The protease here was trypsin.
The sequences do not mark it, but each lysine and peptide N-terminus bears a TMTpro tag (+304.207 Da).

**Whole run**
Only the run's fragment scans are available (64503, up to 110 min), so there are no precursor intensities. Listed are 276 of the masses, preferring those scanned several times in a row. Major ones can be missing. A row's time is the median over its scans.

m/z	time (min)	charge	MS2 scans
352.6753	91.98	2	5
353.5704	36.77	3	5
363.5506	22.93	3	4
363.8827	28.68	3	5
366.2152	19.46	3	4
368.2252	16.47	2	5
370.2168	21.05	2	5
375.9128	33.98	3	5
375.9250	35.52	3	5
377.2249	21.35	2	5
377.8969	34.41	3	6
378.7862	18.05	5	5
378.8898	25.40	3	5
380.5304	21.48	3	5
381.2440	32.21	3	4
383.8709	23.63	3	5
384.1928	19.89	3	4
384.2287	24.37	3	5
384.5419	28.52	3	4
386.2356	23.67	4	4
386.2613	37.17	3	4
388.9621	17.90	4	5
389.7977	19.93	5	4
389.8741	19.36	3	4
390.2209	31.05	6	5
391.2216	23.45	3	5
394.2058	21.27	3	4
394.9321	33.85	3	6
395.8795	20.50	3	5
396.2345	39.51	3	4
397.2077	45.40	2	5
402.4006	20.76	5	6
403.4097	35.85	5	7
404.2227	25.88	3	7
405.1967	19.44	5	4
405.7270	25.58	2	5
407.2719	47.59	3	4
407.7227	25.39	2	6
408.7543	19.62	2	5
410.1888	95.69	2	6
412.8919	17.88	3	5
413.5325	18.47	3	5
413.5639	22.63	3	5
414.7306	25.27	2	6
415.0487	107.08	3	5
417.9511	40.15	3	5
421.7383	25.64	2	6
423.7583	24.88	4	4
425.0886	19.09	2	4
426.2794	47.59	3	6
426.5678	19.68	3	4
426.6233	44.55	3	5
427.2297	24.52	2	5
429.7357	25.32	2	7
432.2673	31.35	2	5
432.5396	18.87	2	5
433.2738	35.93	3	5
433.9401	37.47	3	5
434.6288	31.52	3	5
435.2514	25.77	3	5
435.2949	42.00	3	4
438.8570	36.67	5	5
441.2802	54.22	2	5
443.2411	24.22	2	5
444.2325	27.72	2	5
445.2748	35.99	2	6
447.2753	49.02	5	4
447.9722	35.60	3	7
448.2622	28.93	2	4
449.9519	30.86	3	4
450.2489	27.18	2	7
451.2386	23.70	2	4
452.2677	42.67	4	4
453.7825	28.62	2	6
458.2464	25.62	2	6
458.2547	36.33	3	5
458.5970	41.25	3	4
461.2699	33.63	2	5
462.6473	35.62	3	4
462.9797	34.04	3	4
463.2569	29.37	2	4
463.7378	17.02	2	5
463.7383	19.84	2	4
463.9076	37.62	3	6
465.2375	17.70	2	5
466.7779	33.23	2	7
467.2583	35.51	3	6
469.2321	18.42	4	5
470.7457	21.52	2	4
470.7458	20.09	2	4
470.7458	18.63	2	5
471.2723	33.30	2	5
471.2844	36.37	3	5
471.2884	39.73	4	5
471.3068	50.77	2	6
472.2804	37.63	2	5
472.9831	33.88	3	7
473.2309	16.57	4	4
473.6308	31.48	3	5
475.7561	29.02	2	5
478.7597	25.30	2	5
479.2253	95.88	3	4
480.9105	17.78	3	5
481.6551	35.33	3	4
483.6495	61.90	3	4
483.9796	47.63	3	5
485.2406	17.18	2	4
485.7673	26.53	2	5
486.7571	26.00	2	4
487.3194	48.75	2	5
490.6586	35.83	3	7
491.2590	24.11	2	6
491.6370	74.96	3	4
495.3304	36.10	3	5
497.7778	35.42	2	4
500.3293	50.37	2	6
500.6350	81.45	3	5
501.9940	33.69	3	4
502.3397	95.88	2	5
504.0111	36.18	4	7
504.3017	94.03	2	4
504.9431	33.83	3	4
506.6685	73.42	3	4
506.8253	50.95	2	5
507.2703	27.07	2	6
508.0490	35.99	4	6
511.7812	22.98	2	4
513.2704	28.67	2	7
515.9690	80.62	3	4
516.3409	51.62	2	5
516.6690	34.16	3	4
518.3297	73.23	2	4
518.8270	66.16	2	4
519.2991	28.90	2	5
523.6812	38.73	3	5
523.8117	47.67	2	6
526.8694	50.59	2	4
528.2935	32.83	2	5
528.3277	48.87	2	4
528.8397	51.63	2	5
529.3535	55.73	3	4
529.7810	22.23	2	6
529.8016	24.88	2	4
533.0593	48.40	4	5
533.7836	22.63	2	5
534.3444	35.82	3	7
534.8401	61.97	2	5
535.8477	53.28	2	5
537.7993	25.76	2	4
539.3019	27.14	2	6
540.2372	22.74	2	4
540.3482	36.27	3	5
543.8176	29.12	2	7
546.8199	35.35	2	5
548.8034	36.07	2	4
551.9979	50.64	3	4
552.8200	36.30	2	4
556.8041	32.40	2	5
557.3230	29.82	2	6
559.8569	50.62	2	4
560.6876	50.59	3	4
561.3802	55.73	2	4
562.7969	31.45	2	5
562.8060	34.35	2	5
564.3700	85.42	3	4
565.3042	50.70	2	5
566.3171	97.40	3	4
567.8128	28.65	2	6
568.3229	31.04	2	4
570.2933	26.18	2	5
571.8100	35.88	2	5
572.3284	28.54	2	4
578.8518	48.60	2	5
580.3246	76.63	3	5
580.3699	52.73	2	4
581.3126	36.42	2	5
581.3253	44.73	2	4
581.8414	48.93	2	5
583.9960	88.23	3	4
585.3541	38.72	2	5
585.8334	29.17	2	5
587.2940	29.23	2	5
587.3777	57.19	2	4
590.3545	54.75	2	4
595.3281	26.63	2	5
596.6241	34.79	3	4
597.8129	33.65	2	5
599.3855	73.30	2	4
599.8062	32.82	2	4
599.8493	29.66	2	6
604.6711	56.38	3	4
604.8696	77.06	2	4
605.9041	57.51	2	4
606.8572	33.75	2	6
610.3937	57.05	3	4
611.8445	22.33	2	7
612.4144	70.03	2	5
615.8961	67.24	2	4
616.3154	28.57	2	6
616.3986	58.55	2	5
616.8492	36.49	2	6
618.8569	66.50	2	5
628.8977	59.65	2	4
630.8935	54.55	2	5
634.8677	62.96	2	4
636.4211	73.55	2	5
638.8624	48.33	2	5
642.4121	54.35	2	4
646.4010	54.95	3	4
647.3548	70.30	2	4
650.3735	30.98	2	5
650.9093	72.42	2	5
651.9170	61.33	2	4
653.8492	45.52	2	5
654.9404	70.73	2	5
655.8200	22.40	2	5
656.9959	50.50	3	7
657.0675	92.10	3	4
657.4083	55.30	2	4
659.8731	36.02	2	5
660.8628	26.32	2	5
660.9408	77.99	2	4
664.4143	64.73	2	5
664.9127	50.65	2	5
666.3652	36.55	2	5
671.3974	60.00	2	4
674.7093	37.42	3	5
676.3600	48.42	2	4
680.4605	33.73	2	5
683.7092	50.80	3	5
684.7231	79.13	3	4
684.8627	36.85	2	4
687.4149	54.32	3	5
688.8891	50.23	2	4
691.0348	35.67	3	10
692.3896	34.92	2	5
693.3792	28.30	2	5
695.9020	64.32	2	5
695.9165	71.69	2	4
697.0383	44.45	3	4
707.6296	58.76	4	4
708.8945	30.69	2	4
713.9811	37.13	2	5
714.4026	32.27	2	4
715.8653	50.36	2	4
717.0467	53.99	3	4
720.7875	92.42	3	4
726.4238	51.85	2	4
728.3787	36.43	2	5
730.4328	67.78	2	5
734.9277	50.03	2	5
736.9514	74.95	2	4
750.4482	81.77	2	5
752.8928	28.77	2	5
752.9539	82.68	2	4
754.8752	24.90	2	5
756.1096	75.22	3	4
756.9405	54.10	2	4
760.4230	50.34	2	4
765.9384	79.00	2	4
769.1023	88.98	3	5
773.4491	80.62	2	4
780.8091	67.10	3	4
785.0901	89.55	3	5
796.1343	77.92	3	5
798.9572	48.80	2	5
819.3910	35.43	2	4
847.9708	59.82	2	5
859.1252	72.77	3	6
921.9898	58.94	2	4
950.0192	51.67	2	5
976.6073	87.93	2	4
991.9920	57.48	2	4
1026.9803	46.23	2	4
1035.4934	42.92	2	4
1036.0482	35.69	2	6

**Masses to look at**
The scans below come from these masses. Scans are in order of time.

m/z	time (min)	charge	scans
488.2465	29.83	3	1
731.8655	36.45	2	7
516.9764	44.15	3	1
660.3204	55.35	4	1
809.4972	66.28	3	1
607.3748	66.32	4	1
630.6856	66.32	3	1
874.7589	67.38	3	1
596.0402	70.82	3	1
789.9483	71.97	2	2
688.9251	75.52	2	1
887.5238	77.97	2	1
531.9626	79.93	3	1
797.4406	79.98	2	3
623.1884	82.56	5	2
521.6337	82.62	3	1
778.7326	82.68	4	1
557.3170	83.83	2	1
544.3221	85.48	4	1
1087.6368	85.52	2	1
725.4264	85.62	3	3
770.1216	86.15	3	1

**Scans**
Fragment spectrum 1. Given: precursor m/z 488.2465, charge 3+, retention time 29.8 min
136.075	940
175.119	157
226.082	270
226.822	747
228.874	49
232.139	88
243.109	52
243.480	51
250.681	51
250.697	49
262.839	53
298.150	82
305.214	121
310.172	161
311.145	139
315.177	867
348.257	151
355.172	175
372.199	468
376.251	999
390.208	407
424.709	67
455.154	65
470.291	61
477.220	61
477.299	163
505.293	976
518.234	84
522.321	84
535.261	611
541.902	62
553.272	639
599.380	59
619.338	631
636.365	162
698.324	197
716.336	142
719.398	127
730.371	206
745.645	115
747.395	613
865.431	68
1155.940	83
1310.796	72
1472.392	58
Peak identities:
136.08: imm(Y)
175.12: y1
232.14: y2
243.11: int NQ
305.21: whole tag
315.18: y3-H2O
348.26: a1
372.20: y4-H2O
376.25: b1
390.21: y4
477.30: a2
505.29: b2
535.26: y5-H2O
553.27: y5
619.34: b3
698.32: y6-H2O
716.34: y6
719.40: a4
730.37: b4-NH3
747.40: b4
Proposed sequence: AENQYYGTGR
Assignment confidence: confident, 99%
Next best: none

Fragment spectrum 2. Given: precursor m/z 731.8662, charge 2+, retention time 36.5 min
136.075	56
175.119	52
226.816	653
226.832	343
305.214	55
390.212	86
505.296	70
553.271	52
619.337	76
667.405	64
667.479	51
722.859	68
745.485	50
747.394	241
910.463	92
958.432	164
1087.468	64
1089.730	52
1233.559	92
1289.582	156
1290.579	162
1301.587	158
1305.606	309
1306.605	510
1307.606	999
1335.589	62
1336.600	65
The same neutral mass as scan 1, at another charge, but 7 min later. Recurring here: scan 1's b2, b3, b4, y1, y4 and y5.
Peak identities:
136.08: imm(Y)
175.12: y1
305.21: whole tag
390.21: y4
505.30: b2
553.27: y5
619.34: b3
722.86: p-H2O++
747.39: b4
910.46: b5
958.43: y8
1087.47: y9
Proposed sequence: AENQYYGTGR
Assignment confidence: confident, 99%
Next best: none

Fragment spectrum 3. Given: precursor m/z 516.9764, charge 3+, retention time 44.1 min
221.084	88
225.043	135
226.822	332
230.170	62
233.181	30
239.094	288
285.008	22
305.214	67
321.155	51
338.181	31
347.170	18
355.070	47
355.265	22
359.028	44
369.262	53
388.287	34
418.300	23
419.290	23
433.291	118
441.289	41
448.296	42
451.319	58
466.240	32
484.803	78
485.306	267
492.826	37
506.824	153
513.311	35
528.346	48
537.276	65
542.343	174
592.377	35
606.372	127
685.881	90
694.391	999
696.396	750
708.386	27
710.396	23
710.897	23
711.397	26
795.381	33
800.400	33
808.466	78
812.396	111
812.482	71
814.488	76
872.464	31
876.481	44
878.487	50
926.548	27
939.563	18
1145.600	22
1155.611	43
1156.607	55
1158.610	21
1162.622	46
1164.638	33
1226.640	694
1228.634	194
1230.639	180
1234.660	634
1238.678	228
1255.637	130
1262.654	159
Peak identities:
305.21: whole tag
321.16: y2-NH3
338.18: y2
369.26: b1++
433.29: b2++
466.24: y3
506.82: b3++
537.28: y4
542.34: b4++
606.37: b5++
795.38: y6-NH3
812.40: y6
Proposed sequence: KQFAQYR
Assignment confidence: probable, 90%
Next best: none

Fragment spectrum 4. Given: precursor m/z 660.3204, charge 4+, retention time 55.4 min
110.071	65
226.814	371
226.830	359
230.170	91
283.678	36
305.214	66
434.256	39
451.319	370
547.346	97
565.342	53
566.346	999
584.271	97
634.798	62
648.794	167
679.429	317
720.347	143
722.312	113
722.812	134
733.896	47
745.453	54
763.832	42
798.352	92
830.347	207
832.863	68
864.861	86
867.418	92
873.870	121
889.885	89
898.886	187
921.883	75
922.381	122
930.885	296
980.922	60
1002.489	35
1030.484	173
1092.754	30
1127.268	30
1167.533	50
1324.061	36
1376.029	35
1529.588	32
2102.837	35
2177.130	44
Peak identities:
110.07: imm(H)
283.68: y2++
305.21: whole tag
434.26: b1
451.32: y1
566.35: y2
584.27: b7++
648.79: b8++
679.43: y3
720.35: b4
722.31: b9++
722.81: b9++ iso1
763.83: b10-H2O++
830.35: b11++
864.86: b12-H2O++
867.42: b5
873.87: b12++
921.88: b13-H2O++
922.38: b13-NH3++
930.89: b13++
1002.49: a6
1030.48: b6
1167.53: b7
Proposed sequence: EGNDFYHEM(+15.99)TDSNVIDK
Assignment confidence: confident, 99%
Next best: none

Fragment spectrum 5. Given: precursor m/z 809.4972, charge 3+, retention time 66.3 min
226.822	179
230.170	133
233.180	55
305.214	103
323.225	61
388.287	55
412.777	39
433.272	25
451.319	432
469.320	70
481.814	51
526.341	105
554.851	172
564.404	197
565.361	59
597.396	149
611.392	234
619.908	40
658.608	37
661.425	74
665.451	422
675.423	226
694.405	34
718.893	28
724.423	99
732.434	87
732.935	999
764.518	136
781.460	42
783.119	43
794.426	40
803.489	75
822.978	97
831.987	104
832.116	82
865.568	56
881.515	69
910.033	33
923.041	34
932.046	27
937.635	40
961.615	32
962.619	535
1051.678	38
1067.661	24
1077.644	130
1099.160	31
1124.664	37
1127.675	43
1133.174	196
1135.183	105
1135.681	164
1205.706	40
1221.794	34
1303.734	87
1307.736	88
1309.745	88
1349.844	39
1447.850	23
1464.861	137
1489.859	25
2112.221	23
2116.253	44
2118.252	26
Peak identities:
305.21: whole tag
412.78: b2++
451.32: y1
469.32: b3++
481.81: y6++
526.34: b4++
554.85: b5++
564.40: y2
611.39: b6++
665.45: y3
675.42: b7++
724.42: b8-NH3++
732.94: b8++
764.52: y4
781.46: b9++
803.49: p-H2O+++
822.98: b10-H2O++
831.99: b10++
865.57: y5
881.52: b11++
923.04: b12-H2O++
932.05: b12++
937.64: b3
962.62: y6
1051.68: b4
1077.64: y7
1205.71: y8
1349.84: b7
1447.85: b8-NH3
1464.86: b8
1489.86: y11
Proposed sequence: SKINGLQDPTVTLK
Assignment confidence: confident, 99%
Next best: none

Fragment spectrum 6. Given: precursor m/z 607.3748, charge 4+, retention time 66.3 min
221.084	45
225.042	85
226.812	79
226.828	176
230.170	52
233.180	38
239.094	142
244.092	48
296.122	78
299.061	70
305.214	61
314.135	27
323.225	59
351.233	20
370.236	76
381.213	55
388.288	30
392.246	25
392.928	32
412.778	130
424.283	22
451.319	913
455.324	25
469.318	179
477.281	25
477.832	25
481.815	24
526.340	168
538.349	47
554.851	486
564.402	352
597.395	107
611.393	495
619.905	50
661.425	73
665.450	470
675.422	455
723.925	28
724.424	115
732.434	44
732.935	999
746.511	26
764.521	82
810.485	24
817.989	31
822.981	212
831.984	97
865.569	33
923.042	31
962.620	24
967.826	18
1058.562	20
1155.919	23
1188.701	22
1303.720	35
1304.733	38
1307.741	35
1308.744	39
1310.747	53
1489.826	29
Same neutral mass as scan 5, at another charge and at about the same time. The peaks in common include that scan's b10++, y1, y2, y3, y4, y5, y6 and y6++.
Peak identities:
244.09: int QD
296.12: int DPT-H2O
305.21: whole tag
314.14: int DPT
392.25: b1
412.78: b2++
424.28: y5-H2O++
451.32: y1
469.32: b3++
481.82: y6++
526.34: b4++
554.85: b5++
564.40: y2
611.39: b6++
665.45: y3
675.42: b7++
723.93: b8-H2O++
724.42: b8-NH3++
732.94: b8++
746.51: y4-H2O
764.52: y4
822.98: b10-H2O++
831.98: b10++
865.57: y5
923.04: b12-H2O++
962.62: y6
Proposed sequence: SKINGLQDPTVTLK
Assignment confidence: confident, 99%
Next best: none

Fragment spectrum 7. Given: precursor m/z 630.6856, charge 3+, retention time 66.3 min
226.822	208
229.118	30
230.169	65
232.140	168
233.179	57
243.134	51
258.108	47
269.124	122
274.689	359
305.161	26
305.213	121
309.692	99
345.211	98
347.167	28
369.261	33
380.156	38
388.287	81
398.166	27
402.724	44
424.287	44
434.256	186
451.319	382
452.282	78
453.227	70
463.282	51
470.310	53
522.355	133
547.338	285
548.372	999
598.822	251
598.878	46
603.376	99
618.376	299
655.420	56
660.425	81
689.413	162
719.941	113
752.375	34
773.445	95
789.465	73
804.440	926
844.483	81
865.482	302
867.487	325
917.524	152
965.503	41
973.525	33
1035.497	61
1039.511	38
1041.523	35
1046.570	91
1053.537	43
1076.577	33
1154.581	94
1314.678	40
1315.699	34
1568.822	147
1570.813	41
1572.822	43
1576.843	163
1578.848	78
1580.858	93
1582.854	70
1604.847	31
Peak identities:
229.12: int DL
243.13: int LE
258.11: int AAD
274.69: y2++
305.21: whole tag
434.26: b1
451.32: y1
547.34: b2
548.37: y2
618.38: b3
689.41: b4
773.45: y5
804.44: b5
844.48: y6
917.52: b6
973.53: y7
1046.57: b7
Proposed sequence: EIAADLEAN(-17.03)GAPK
Assignment confidence: likely, 70%
Next best: none

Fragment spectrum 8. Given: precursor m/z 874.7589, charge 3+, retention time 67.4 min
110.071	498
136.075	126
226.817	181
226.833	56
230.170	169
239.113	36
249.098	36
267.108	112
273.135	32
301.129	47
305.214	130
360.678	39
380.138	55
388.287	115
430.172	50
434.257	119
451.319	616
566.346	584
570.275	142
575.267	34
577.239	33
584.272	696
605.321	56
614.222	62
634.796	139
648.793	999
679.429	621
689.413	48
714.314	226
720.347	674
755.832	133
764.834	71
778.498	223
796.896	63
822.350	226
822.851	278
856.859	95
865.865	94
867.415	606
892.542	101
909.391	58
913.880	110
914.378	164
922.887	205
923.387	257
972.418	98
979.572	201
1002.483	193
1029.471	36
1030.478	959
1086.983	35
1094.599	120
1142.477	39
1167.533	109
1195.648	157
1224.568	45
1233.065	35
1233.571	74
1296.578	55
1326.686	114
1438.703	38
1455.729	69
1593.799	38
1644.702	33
Against scan 4, the neutral mass is about 16.00 Da lighter. Recurring here: scan 4's b5, b6, b7, b7++, b8++, y1, y2 and y3. Moved by the same mass, divided by the ion's charge: scan 4's b9++ to 714.31, b11++ to 822.35, b12++ to 865.87, b13++ to 922.89.
Peak identities:
110.07: imm(H)
136.08: imm(Y)
239.11: int HE-CO
249.10: int HE-H2O
267.11: int HE
273.14: int YH-CO
301.13: int YH
305.21: whole tag
430.17: int YHE
434.26: b1
451.32: y1
566.35: y2
575.27: b7-H2O++
577.24: int FYHE
584.27: b7++
605.32: b3
648.79: b8++
679.43: y3
714.31: b9++
720.35: b4
755.83: b10-H2O++
764.83: b10++
778.50: y4
796.90: y11++
822.35: b11++
822.85: b11++ iso1
856.86: b12-H2O++
865.87: b12++
867.42: b5
892.54: y5
913.88: b13-H2O++
914.38: b13-NH3++
922.89: b13++
923.39: b13++ iso1
972.42: b14++
979.57: y6
1002.48: a6
1030.48: b6
1094.60: y7
1167.53: b7
1195.65: y8
1296.58: b8
1326.69: y9
1438.70: y10-NH3
1455.73: y10
Proposed sequence: EGNDFYHEMTDSNVIDK
Assignment confidence: confident, 99%
Next best: none

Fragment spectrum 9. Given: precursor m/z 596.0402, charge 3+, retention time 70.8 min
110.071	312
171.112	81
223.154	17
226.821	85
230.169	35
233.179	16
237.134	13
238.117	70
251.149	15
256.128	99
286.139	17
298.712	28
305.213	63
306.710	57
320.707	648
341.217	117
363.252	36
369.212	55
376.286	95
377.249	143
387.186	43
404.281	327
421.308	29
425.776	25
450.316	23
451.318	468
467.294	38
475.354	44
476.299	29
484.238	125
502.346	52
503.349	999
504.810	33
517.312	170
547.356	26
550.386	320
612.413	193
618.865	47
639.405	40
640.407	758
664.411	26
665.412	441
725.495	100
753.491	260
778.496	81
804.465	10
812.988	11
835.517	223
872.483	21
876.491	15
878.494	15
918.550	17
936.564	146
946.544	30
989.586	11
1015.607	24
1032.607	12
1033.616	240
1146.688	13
Peak identities:
110.07: imm(H)
171.11: int GI
223.15: int HL-CO
237.13: int VH
238.12: int PTG-H2O
251.15: int HL
256.13: int PTG
286.14: int GID
305.21: whole tag
320.71: b3++
369.21: int LPTG
376.29: a1
377.25: b4++
387.19: int TGID
404.28: b1
425.78: b5++
451.32: y1
467.29: b6-H2O++
475.35: a2
476.30: b6++
484.24: int PTGID
503.35: b2
504.81: b7++
517.31: y7++
550.39: y2
612.41: a3
618.87: b9++
640.41: b3
665.41: y3
725.50: a4
753.49: b4
778.50: y4
835.52: y5
918.55: y6-H2O
936.56: y6
1015.61: y7-H2O
1033.62: y7
Proposed sequence: VVHLPTGIDVK
Assignment confidence: likely, 65%
Next best: VVHIPTGIDVK [unlikely, 35%]
Mass alone cannot separate the I and L versions.

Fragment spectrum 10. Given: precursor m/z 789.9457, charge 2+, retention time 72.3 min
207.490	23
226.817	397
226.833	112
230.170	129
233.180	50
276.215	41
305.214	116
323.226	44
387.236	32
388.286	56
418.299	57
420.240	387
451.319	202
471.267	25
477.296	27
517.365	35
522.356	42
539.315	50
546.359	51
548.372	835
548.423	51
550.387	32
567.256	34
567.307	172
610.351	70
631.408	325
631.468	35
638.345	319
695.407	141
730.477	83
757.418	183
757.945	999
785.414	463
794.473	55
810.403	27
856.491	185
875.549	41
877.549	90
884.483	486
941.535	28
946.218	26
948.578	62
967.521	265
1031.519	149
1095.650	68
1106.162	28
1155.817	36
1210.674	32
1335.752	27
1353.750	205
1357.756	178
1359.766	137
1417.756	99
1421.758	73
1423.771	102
Peak identities:
305.21: whole tag
420.24: b1
451.32: y1
539.32: a2
548.37: y2
567.31: b2
610.35: a3
631.41: y3-CH4SO
638.35: b3
695.41: y3
730.48: y4-CH4SO
757.42: a4
757.95: p-CH4SO++
785.41: b4
794.47: y4
856.49: a5
877.55: y5-CH4SO
884.48: b5
941.54: y5
948.58: y6-CH4SO
967.52: b6-CH4SO
1031.52: b6
1095.65: y7-CH4SO
Proposed sequence: DFAFVM(+15.99)PK
Assignment confidence: confident, 99%
Next best: none

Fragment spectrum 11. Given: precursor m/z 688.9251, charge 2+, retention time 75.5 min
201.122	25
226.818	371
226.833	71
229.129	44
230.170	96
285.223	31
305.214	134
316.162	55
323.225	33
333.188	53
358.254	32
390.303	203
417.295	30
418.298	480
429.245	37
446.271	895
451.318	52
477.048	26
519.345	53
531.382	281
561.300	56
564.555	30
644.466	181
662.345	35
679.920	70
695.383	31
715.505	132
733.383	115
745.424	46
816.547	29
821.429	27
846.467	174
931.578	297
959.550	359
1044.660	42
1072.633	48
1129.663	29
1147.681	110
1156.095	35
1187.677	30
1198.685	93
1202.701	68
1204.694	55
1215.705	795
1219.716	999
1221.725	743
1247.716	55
Peak identities:
201.12: int LS
229.13: y2-NH3
305.21: whole tag
316.16: y3-NH3
333.19: y3
390.30: a1
418.30: b1
429.25: y4-NH3
446.27: y4
531.38: b2
561.30: y5
644.47: b3
662.35: y6
679.92: p-H2O++
715.51: b4
733.38: y7
816.55: b5
846.47: y8
931.58: b6
959.55: y9
1044.66: b7
Proposed sequence: ILIATDLSAR
Assignment confidence: confident, 99%
Next best: none

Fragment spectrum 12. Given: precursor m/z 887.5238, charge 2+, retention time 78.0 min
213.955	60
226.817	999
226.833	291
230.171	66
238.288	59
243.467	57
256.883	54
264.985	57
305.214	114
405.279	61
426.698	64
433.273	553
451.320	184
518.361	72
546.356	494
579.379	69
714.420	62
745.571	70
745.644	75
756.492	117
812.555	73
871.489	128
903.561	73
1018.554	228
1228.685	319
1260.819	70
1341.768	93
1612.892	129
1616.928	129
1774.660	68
Peak identities:
305.21: whole tag
405.28: a1
433.27: b1
451.32: y1
518.36: a2
546.36: b2
579.38: y2
756.49: b4
871.49: y4
903.56: b5
1018.55: y5
1228.69: y7
1341.77: y8
Proposed sequence: QIPIFEYQK
Assignment confidence: confident, 99%
Next best: none

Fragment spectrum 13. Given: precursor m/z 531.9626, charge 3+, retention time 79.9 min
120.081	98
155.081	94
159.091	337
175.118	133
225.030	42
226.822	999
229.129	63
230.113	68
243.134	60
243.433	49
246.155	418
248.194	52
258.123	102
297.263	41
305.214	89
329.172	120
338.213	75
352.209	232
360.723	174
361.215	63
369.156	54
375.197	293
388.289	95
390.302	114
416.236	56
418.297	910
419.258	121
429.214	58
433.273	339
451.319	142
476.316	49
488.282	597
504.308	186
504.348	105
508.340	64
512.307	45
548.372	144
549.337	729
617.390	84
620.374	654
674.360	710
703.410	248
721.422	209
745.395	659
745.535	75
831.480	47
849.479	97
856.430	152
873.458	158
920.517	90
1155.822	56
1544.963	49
Peak identities:
159.09: imm(W)
175.12: y1
229.13: y2-NH3
230.11: int TQ
243.13: int LE
246.16: y2
258.12: int AW
305.21: whole tag
329.17: y5-NH3++
375.20: y3
390.30: a1
418.30: b1
429.21: int WLE
488.28: y4
549.34: b2
620.37: b3
674.36: y5
703.41: b4-H2O
721.42: b4
745.40: y6
849.48: b5
856.43: y7-NH3
873.46: y7
920.52: b6
Proposed sequence: LMATQAWLEAR
Assignment confidence: confident, 99%
Next best: none

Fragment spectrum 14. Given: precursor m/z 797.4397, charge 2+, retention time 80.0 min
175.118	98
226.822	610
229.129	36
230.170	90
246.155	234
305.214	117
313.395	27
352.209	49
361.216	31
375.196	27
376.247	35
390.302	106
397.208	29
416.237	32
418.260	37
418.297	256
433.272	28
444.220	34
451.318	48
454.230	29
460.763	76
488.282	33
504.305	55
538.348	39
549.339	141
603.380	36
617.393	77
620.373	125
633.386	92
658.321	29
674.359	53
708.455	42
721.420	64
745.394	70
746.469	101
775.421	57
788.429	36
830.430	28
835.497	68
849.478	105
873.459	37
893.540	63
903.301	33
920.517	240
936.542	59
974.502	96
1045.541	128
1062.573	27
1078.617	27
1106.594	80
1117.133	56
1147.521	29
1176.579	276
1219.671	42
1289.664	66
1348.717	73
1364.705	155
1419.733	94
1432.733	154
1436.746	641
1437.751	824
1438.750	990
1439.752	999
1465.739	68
The same neutral mass as scan 13, in a different charge state and at about the same time. Shared peaks include that scan's b6, y1, y2, y3, y4, y5, y6 and y7.
Peak identities:
175.12: y1
229.13: y2-NH3
246.16: y2
305.21: whole tag
375.20: y3
390.30: a1
418.30: b1
488.28: y4
549.34: b2
620.37: b3
674.36: y5
721.42: b4
745.39: y6
788.43: p-H2O++
849.48: b5
873.46: y7
920.52: b6
974.50: y8
1045.54: y9
1106.59: b7
1176.58: y10
1219.67: b8
1348.72: b9
Proposed sequence: LMATQAWLEAR
Assignment confidence: confident, 99%
Next best: none

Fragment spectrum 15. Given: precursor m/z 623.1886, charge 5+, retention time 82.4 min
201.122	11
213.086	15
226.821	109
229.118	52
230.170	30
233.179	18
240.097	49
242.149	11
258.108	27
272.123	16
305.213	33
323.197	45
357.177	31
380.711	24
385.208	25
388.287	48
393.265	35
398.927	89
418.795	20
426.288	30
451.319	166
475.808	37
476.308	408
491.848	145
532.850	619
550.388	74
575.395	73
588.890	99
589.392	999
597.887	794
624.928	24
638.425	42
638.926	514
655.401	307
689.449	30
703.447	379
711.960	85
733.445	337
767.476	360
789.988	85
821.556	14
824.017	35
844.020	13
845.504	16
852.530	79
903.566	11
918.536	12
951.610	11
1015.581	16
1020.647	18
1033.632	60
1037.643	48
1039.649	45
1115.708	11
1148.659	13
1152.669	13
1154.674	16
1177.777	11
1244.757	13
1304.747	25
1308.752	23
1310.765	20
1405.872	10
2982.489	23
Peak identities:
201.12: int DI-CO
213.09: int DP
229.12: int DI
240.10: int EQ-H2O
242.15: int QL
258.11: int EQ
272.12: int GVD
305.21: whole tag
357.18: int VEQ
385.21: int LGVD
398.93: y5+++
418.80: b2++
451.32: y1
476.31: b3++
491.85: y3++
532.85: b4++
550.39: y2
589.39: b5++
597.89: y5++
638.93: b6++
655.40: y6++
703.45: b7++
733.45: y8++
767.48: b8++
789.99: y9++
824.02: b9++
844.02: b10-NH3++
845.50: y10-NH3++
852.53: b10++
918.54: y11++
951.61: b3
1177.78: b5
Proposed sequence: VKDIIVEQLGVDPDKVK
Assignment confidence: confident, 99%
Next best: none

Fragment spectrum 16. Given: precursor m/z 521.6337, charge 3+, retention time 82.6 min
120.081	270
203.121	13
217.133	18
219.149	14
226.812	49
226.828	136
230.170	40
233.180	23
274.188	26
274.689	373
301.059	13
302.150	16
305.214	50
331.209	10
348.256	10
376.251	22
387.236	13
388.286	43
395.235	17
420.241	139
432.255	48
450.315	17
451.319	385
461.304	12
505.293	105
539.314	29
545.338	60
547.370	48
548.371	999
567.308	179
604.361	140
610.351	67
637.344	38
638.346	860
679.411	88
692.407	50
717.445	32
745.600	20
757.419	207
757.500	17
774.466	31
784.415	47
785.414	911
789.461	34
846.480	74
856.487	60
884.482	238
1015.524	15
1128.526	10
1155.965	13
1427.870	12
Relative to scan 10, this peptide measures about 16.00 Da lighter. The peaks in common include scan 10's b1, b2, b3, b4, b5, y1 and y2. Shifted by that mass: scan 10's b6 to 1015.52, y3 to 679.41.
Peak identities:
120.08: imm(F)
274.69: y2++
305.21: whole tag
420.24: b1
451.32: y1
539.31: a2
548.37: y2
567.31: b2
610.35: a3
638.35: b3
679.41: y3
757.42: a4
785.41: b4
856.49: a5
884.48: b5
1015.52: b6
Proposed sequence: DFAFVMPK
Assignment confidence: confident, 99%
Next best: none

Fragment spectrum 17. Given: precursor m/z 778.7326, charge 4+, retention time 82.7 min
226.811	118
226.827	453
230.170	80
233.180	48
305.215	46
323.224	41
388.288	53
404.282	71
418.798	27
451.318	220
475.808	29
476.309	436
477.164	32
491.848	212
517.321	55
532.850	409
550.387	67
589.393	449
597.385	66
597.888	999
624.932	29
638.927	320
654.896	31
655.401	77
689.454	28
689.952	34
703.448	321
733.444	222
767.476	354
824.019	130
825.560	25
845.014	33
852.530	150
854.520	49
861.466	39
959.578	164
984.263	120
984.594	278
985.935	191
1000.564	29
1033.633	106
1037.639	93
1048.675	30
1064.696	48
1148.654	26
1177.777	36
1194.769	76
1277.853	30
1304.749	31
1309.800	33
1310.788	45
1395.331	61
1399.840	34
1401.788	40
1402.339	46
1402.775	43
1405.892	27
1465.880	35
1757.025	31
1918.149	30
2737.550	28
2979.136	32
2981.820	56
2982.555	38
The same neutral mass as scan 15, in a different charge state and at about the same time. The peaks in common include scan 15's b9++, b10++, y1, y2, y3++, y5++, y6++ and y8++.
Peak identities:
305.22: whole tag
404.28: b1
418.80: b2++
451.32: y1
476.31: b3++
491.85: y3++
532.85: b4++
550.39: y2
589.39: b5++
597.89: y5++
638.93: b6++
655.40: y6++
703.45: b7++
733.44: y8++
767.48: b8++
824.02: b9++
845.01: y10-H2O++
852.53: b10++
959.58: b12++
1064.70: b4
1177.78: b5
1194.77: y5
1309.80: y6
1405.89: b7
1465.88: y8
1918.15: b12
Proposed sequence: VKDIIVEQLGVDPDKVK
Assignment confidence: confident, 99%
Next best: none

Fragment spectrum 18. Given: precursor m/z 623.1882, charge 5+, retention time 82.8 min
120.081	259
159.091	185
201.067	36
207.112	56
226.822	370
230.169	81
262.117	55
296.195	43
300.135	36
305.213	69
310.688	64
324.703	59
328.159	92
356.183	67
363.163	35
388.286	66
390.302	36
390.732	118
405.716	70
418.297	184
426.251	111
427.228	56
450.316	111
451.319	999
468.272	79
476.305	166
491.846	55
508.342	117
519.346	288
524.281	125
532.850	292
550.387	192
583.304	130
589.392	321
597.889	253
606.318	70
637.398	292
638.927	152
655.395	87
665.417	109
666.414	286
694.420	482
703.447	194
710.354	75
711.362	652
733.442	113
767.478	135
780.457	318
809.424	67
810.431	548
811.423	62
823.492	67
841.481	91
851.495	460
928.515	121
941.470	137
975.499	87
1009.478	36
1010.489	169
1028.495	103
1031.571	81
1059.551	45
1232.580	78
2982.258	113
Same precursor as scan 15 and at about the same time. Shared peaks include scan 15's b7++, b8++, y1, y2, y3++, y5++, y6++ and y8++.
Peak identities:
305.21: whole tag
451.32: y1
476.31: b3++
491.85: y3++
532.85: b4++
550.39: y2
589.39: b5++
597.89: y5++
638.93: b6++
655.40: y6++
703.45: b7++
733.44: y8++
767.48: b8++
Proposed sequence: VKDIIVEQLGVDPDKVK
Assignment confidence: confident, 99%
Next best: none

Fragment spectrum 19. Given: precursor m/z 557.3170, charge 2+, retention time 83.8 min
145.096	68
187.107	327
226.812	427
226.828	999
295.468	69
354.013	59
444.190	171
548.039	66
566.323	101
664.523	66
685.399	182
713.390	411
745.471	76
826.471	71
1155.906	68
Peak identities:
187.11: y2
566.32: b3
685.40: a4
713.39: b4
826.47: b5
Proposed sequence: GFGFITPA
Assignment confidence: confident, 98%
Next best: none

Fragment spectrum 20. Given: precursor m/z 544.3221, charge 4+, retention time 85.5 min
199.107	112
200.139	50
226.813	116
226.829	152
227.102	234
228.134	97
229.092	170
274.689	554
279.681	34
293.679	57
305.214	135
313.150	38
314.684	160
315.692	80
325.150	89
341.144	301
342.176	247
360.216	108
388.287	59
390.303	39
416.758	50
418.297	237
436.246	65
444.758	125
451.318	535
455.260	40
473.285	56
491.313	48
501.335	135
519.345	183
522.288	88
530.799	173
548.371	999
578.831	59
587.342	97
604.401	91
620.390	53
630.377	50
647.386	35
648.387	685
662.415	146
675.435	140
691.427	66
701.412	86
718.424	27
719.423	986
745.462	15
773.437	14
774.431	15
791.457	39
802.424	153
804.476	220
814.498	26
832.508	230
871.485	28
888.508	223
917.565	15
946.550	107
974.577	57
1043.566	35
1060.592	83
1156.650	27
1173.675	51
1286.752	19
Peak identities:
199.11: int PE-CO
200.14: int LN-CO
227.10: int PE
228.13: int LN
229.09: int NN
274.69: y2++
305.21: whole tag
341.14: int PEN
342.18: int LNN
390.30: a1
418.30: b1
436.25: y5-NH3++
444.76: y5++
451.32: y1
455.26: int LNNL
501.34: b2-H2O
519.35: b2
548.37: y2
620.39: a3
630.38: b3-H2O
648.39: b3
662.42: y3
691.43: a4
701.41: b4-H2O
719.42: b4
774.43: y4-NH3
791.46: y4
814.50: b5-H2O
832.51: b5
871.49: y5-NH3
888.51: y5
946.55: b6
1043.57: b7-NH3
1060.59: b7
1156.65: b8-NH3
1173.68: b8
1286.75: b9
Proposed sequence: LTEALNNLIPENPK
Assignment confidence: confident, 99%
Next best: none

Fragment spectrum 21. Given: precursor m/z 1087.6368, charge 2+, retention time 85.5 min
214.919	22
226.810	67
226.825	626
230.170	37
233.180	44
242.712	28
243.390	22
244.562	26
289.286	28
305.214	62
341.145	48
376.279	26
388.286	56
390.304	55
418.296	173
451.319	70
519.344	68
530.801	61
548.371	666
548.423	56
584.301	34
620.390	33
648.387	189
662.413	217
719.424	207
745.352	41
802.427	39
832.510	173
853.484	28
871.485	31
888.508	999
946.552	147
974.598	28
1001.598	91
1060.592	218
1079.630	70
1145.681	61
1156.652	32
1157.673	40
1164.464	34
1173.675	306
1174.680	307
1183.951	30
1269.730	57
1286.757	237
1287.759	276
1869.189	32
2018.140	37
Same neutral mass as scan 20, in a different charge state and at about the same time. Shared peaks include scan 20's b6, b7, b8, b9, y1, y2, y3 and y5.
Peak identities:
305.21: whole tag
341.15: int PEN
390.30: a1
418.30: b1
451.32: y1
519.34: b2
548.37: y2
620.39: a3
648.39: b3
662.41: y3
719.42: b4
832.51: b5
871.49: y5-NH3
888.51: y5
946.55: b6
1001.60: y6
1060.59: b7
1145.68: a8
1156.65: b8-NH3
1173.68: b8
1174.68: b8 iso1
1269.73: b9-NH3
1286.76: b9
1287.76: b9 iso1
Proposed sequence: LTEALNNLIPENPK
Assignment confidence: confident, 99%
Next best: none

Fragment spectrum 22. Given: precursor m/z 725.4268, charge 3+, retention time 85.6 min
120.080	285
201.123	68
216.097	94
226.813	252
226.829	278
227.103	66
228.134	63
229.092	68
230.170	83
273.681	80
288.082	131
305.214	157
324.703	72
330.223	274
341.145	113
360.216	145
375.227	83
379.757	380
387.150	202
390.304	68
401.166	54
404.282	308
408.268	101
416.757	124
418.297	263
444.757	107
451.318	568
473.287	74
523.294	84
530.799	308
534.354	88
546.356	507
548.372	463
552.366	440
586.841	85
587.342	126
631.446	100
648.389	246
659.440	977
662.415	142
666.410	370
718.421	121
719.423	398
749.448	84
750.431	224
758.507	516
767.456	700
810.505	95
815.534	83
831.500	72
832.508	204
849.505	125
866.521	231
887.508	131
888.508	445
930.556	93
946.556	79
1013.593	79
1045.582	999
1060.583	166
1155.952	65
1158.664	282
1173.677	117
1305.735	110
Same neutral mass as scan 21, in a different charge state and at about the same time. Recurring here: that scan's b4, b5, b6, b8, y1, y2, y3 and y5.
Peak identities:
305.21: whole tag
341.15: int PEN
390.30: a1
418.30: b1
444.76: y5++
451.32: y1
548.37: y2
648.39: b3
662.42: y3
719.42: b4
832.51: b5
888.51: y5
946.56: b6
1173.68: b8
Proposed sequence: LTEALNNLIPENPK
Assignment confidence: confident, 99%
Next best: none

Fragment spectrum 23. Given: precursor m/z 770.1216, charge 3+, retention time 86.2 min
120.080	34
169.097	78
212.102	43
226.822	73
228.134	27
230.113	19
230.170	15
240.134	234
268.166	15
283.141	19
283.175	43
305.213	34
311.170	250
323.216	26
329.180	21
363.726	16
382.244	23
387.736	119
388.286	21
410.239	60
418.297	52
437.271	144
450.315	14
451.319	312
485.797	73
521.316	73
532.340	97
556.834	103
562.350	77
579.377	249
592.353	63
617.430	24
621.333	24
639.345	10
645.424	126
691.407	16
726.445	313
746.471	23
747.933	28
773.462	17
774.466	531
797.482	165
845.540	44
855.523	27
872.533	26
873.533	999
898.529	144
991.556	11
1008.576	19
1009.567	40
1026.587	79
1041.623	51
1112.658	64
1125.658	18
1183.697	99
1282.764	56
Peak identities:
120.08: imm(F)
169.10: int PA
212.10: int QT-H2O
228.13: int NI
230.11: int QT
240.13: int PAA
268.17: int VPA
305.21: whole tag
311.17: int PAAA
329.18: int VQT
363.73: y3++
410.24: int PAAAV
418.30: b1
451.32: y1
532.34: b2
562.35: y2-NH3
579.38: y2
617.43: a3
645.42: b3
726.45: y3
746.47: a4
774.47: b4
797.48: y4
845.54: a5
855.52: b5-H2O
873.53: b5
898.53: y5
1008.58: y6-H2O
1009.57: y6-NH3
1026.59: y6
1041.62: b7
1112.66: b8
1125.66: y7
1183.70: b9
1282.76: b10
Proposed sequence: LNIEVPAAAVQTAFQK
Assignment confidence: confident, 99%
Next best: none

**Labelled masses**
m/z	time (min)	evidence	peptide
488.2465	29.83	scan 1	AENQYYGTGR
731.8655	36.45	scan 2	AENQYYGTGR
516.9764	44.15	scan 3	KQFAQYR
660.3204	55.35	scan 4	EGNDFYHEM(+15.99)TDSNVIDK
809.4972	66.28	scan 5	SKINGLQDPTVTLK
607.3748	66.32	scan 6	SKINGLQDPTVTLK
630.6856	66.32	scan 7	EIAADLEAN(-17.03)GAPK (uncertain)
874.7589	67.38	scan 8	EGNDFYHEMTDSNVIDK
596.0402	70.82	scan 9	VVHLPTGIDVK (I or L uncertain)
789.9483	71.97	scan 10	DFAFVM(+15.99)PK
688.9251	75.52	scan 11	ILIATDLSAR
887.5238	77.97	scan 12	QIPIFEYQK
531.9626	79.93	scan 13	LMATQAWLEAR
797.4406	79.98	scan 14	LMATQAWLEAR
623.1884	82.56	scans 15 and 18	VKDIIVEQLGVDPDKVK
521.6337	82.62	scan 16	DFAFVMPK
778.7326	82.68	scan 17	VKDIIVEQLGVDPDKVK
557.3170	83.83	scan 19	GFGFITPA
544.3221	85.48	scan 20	LTEALNNLIPENPK
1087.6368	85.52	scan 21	LTEALNNLIPENPK
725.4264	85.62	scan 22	LTEALNNLIPENPK
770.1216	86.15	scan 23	LNIEVPAAAVQTAFQK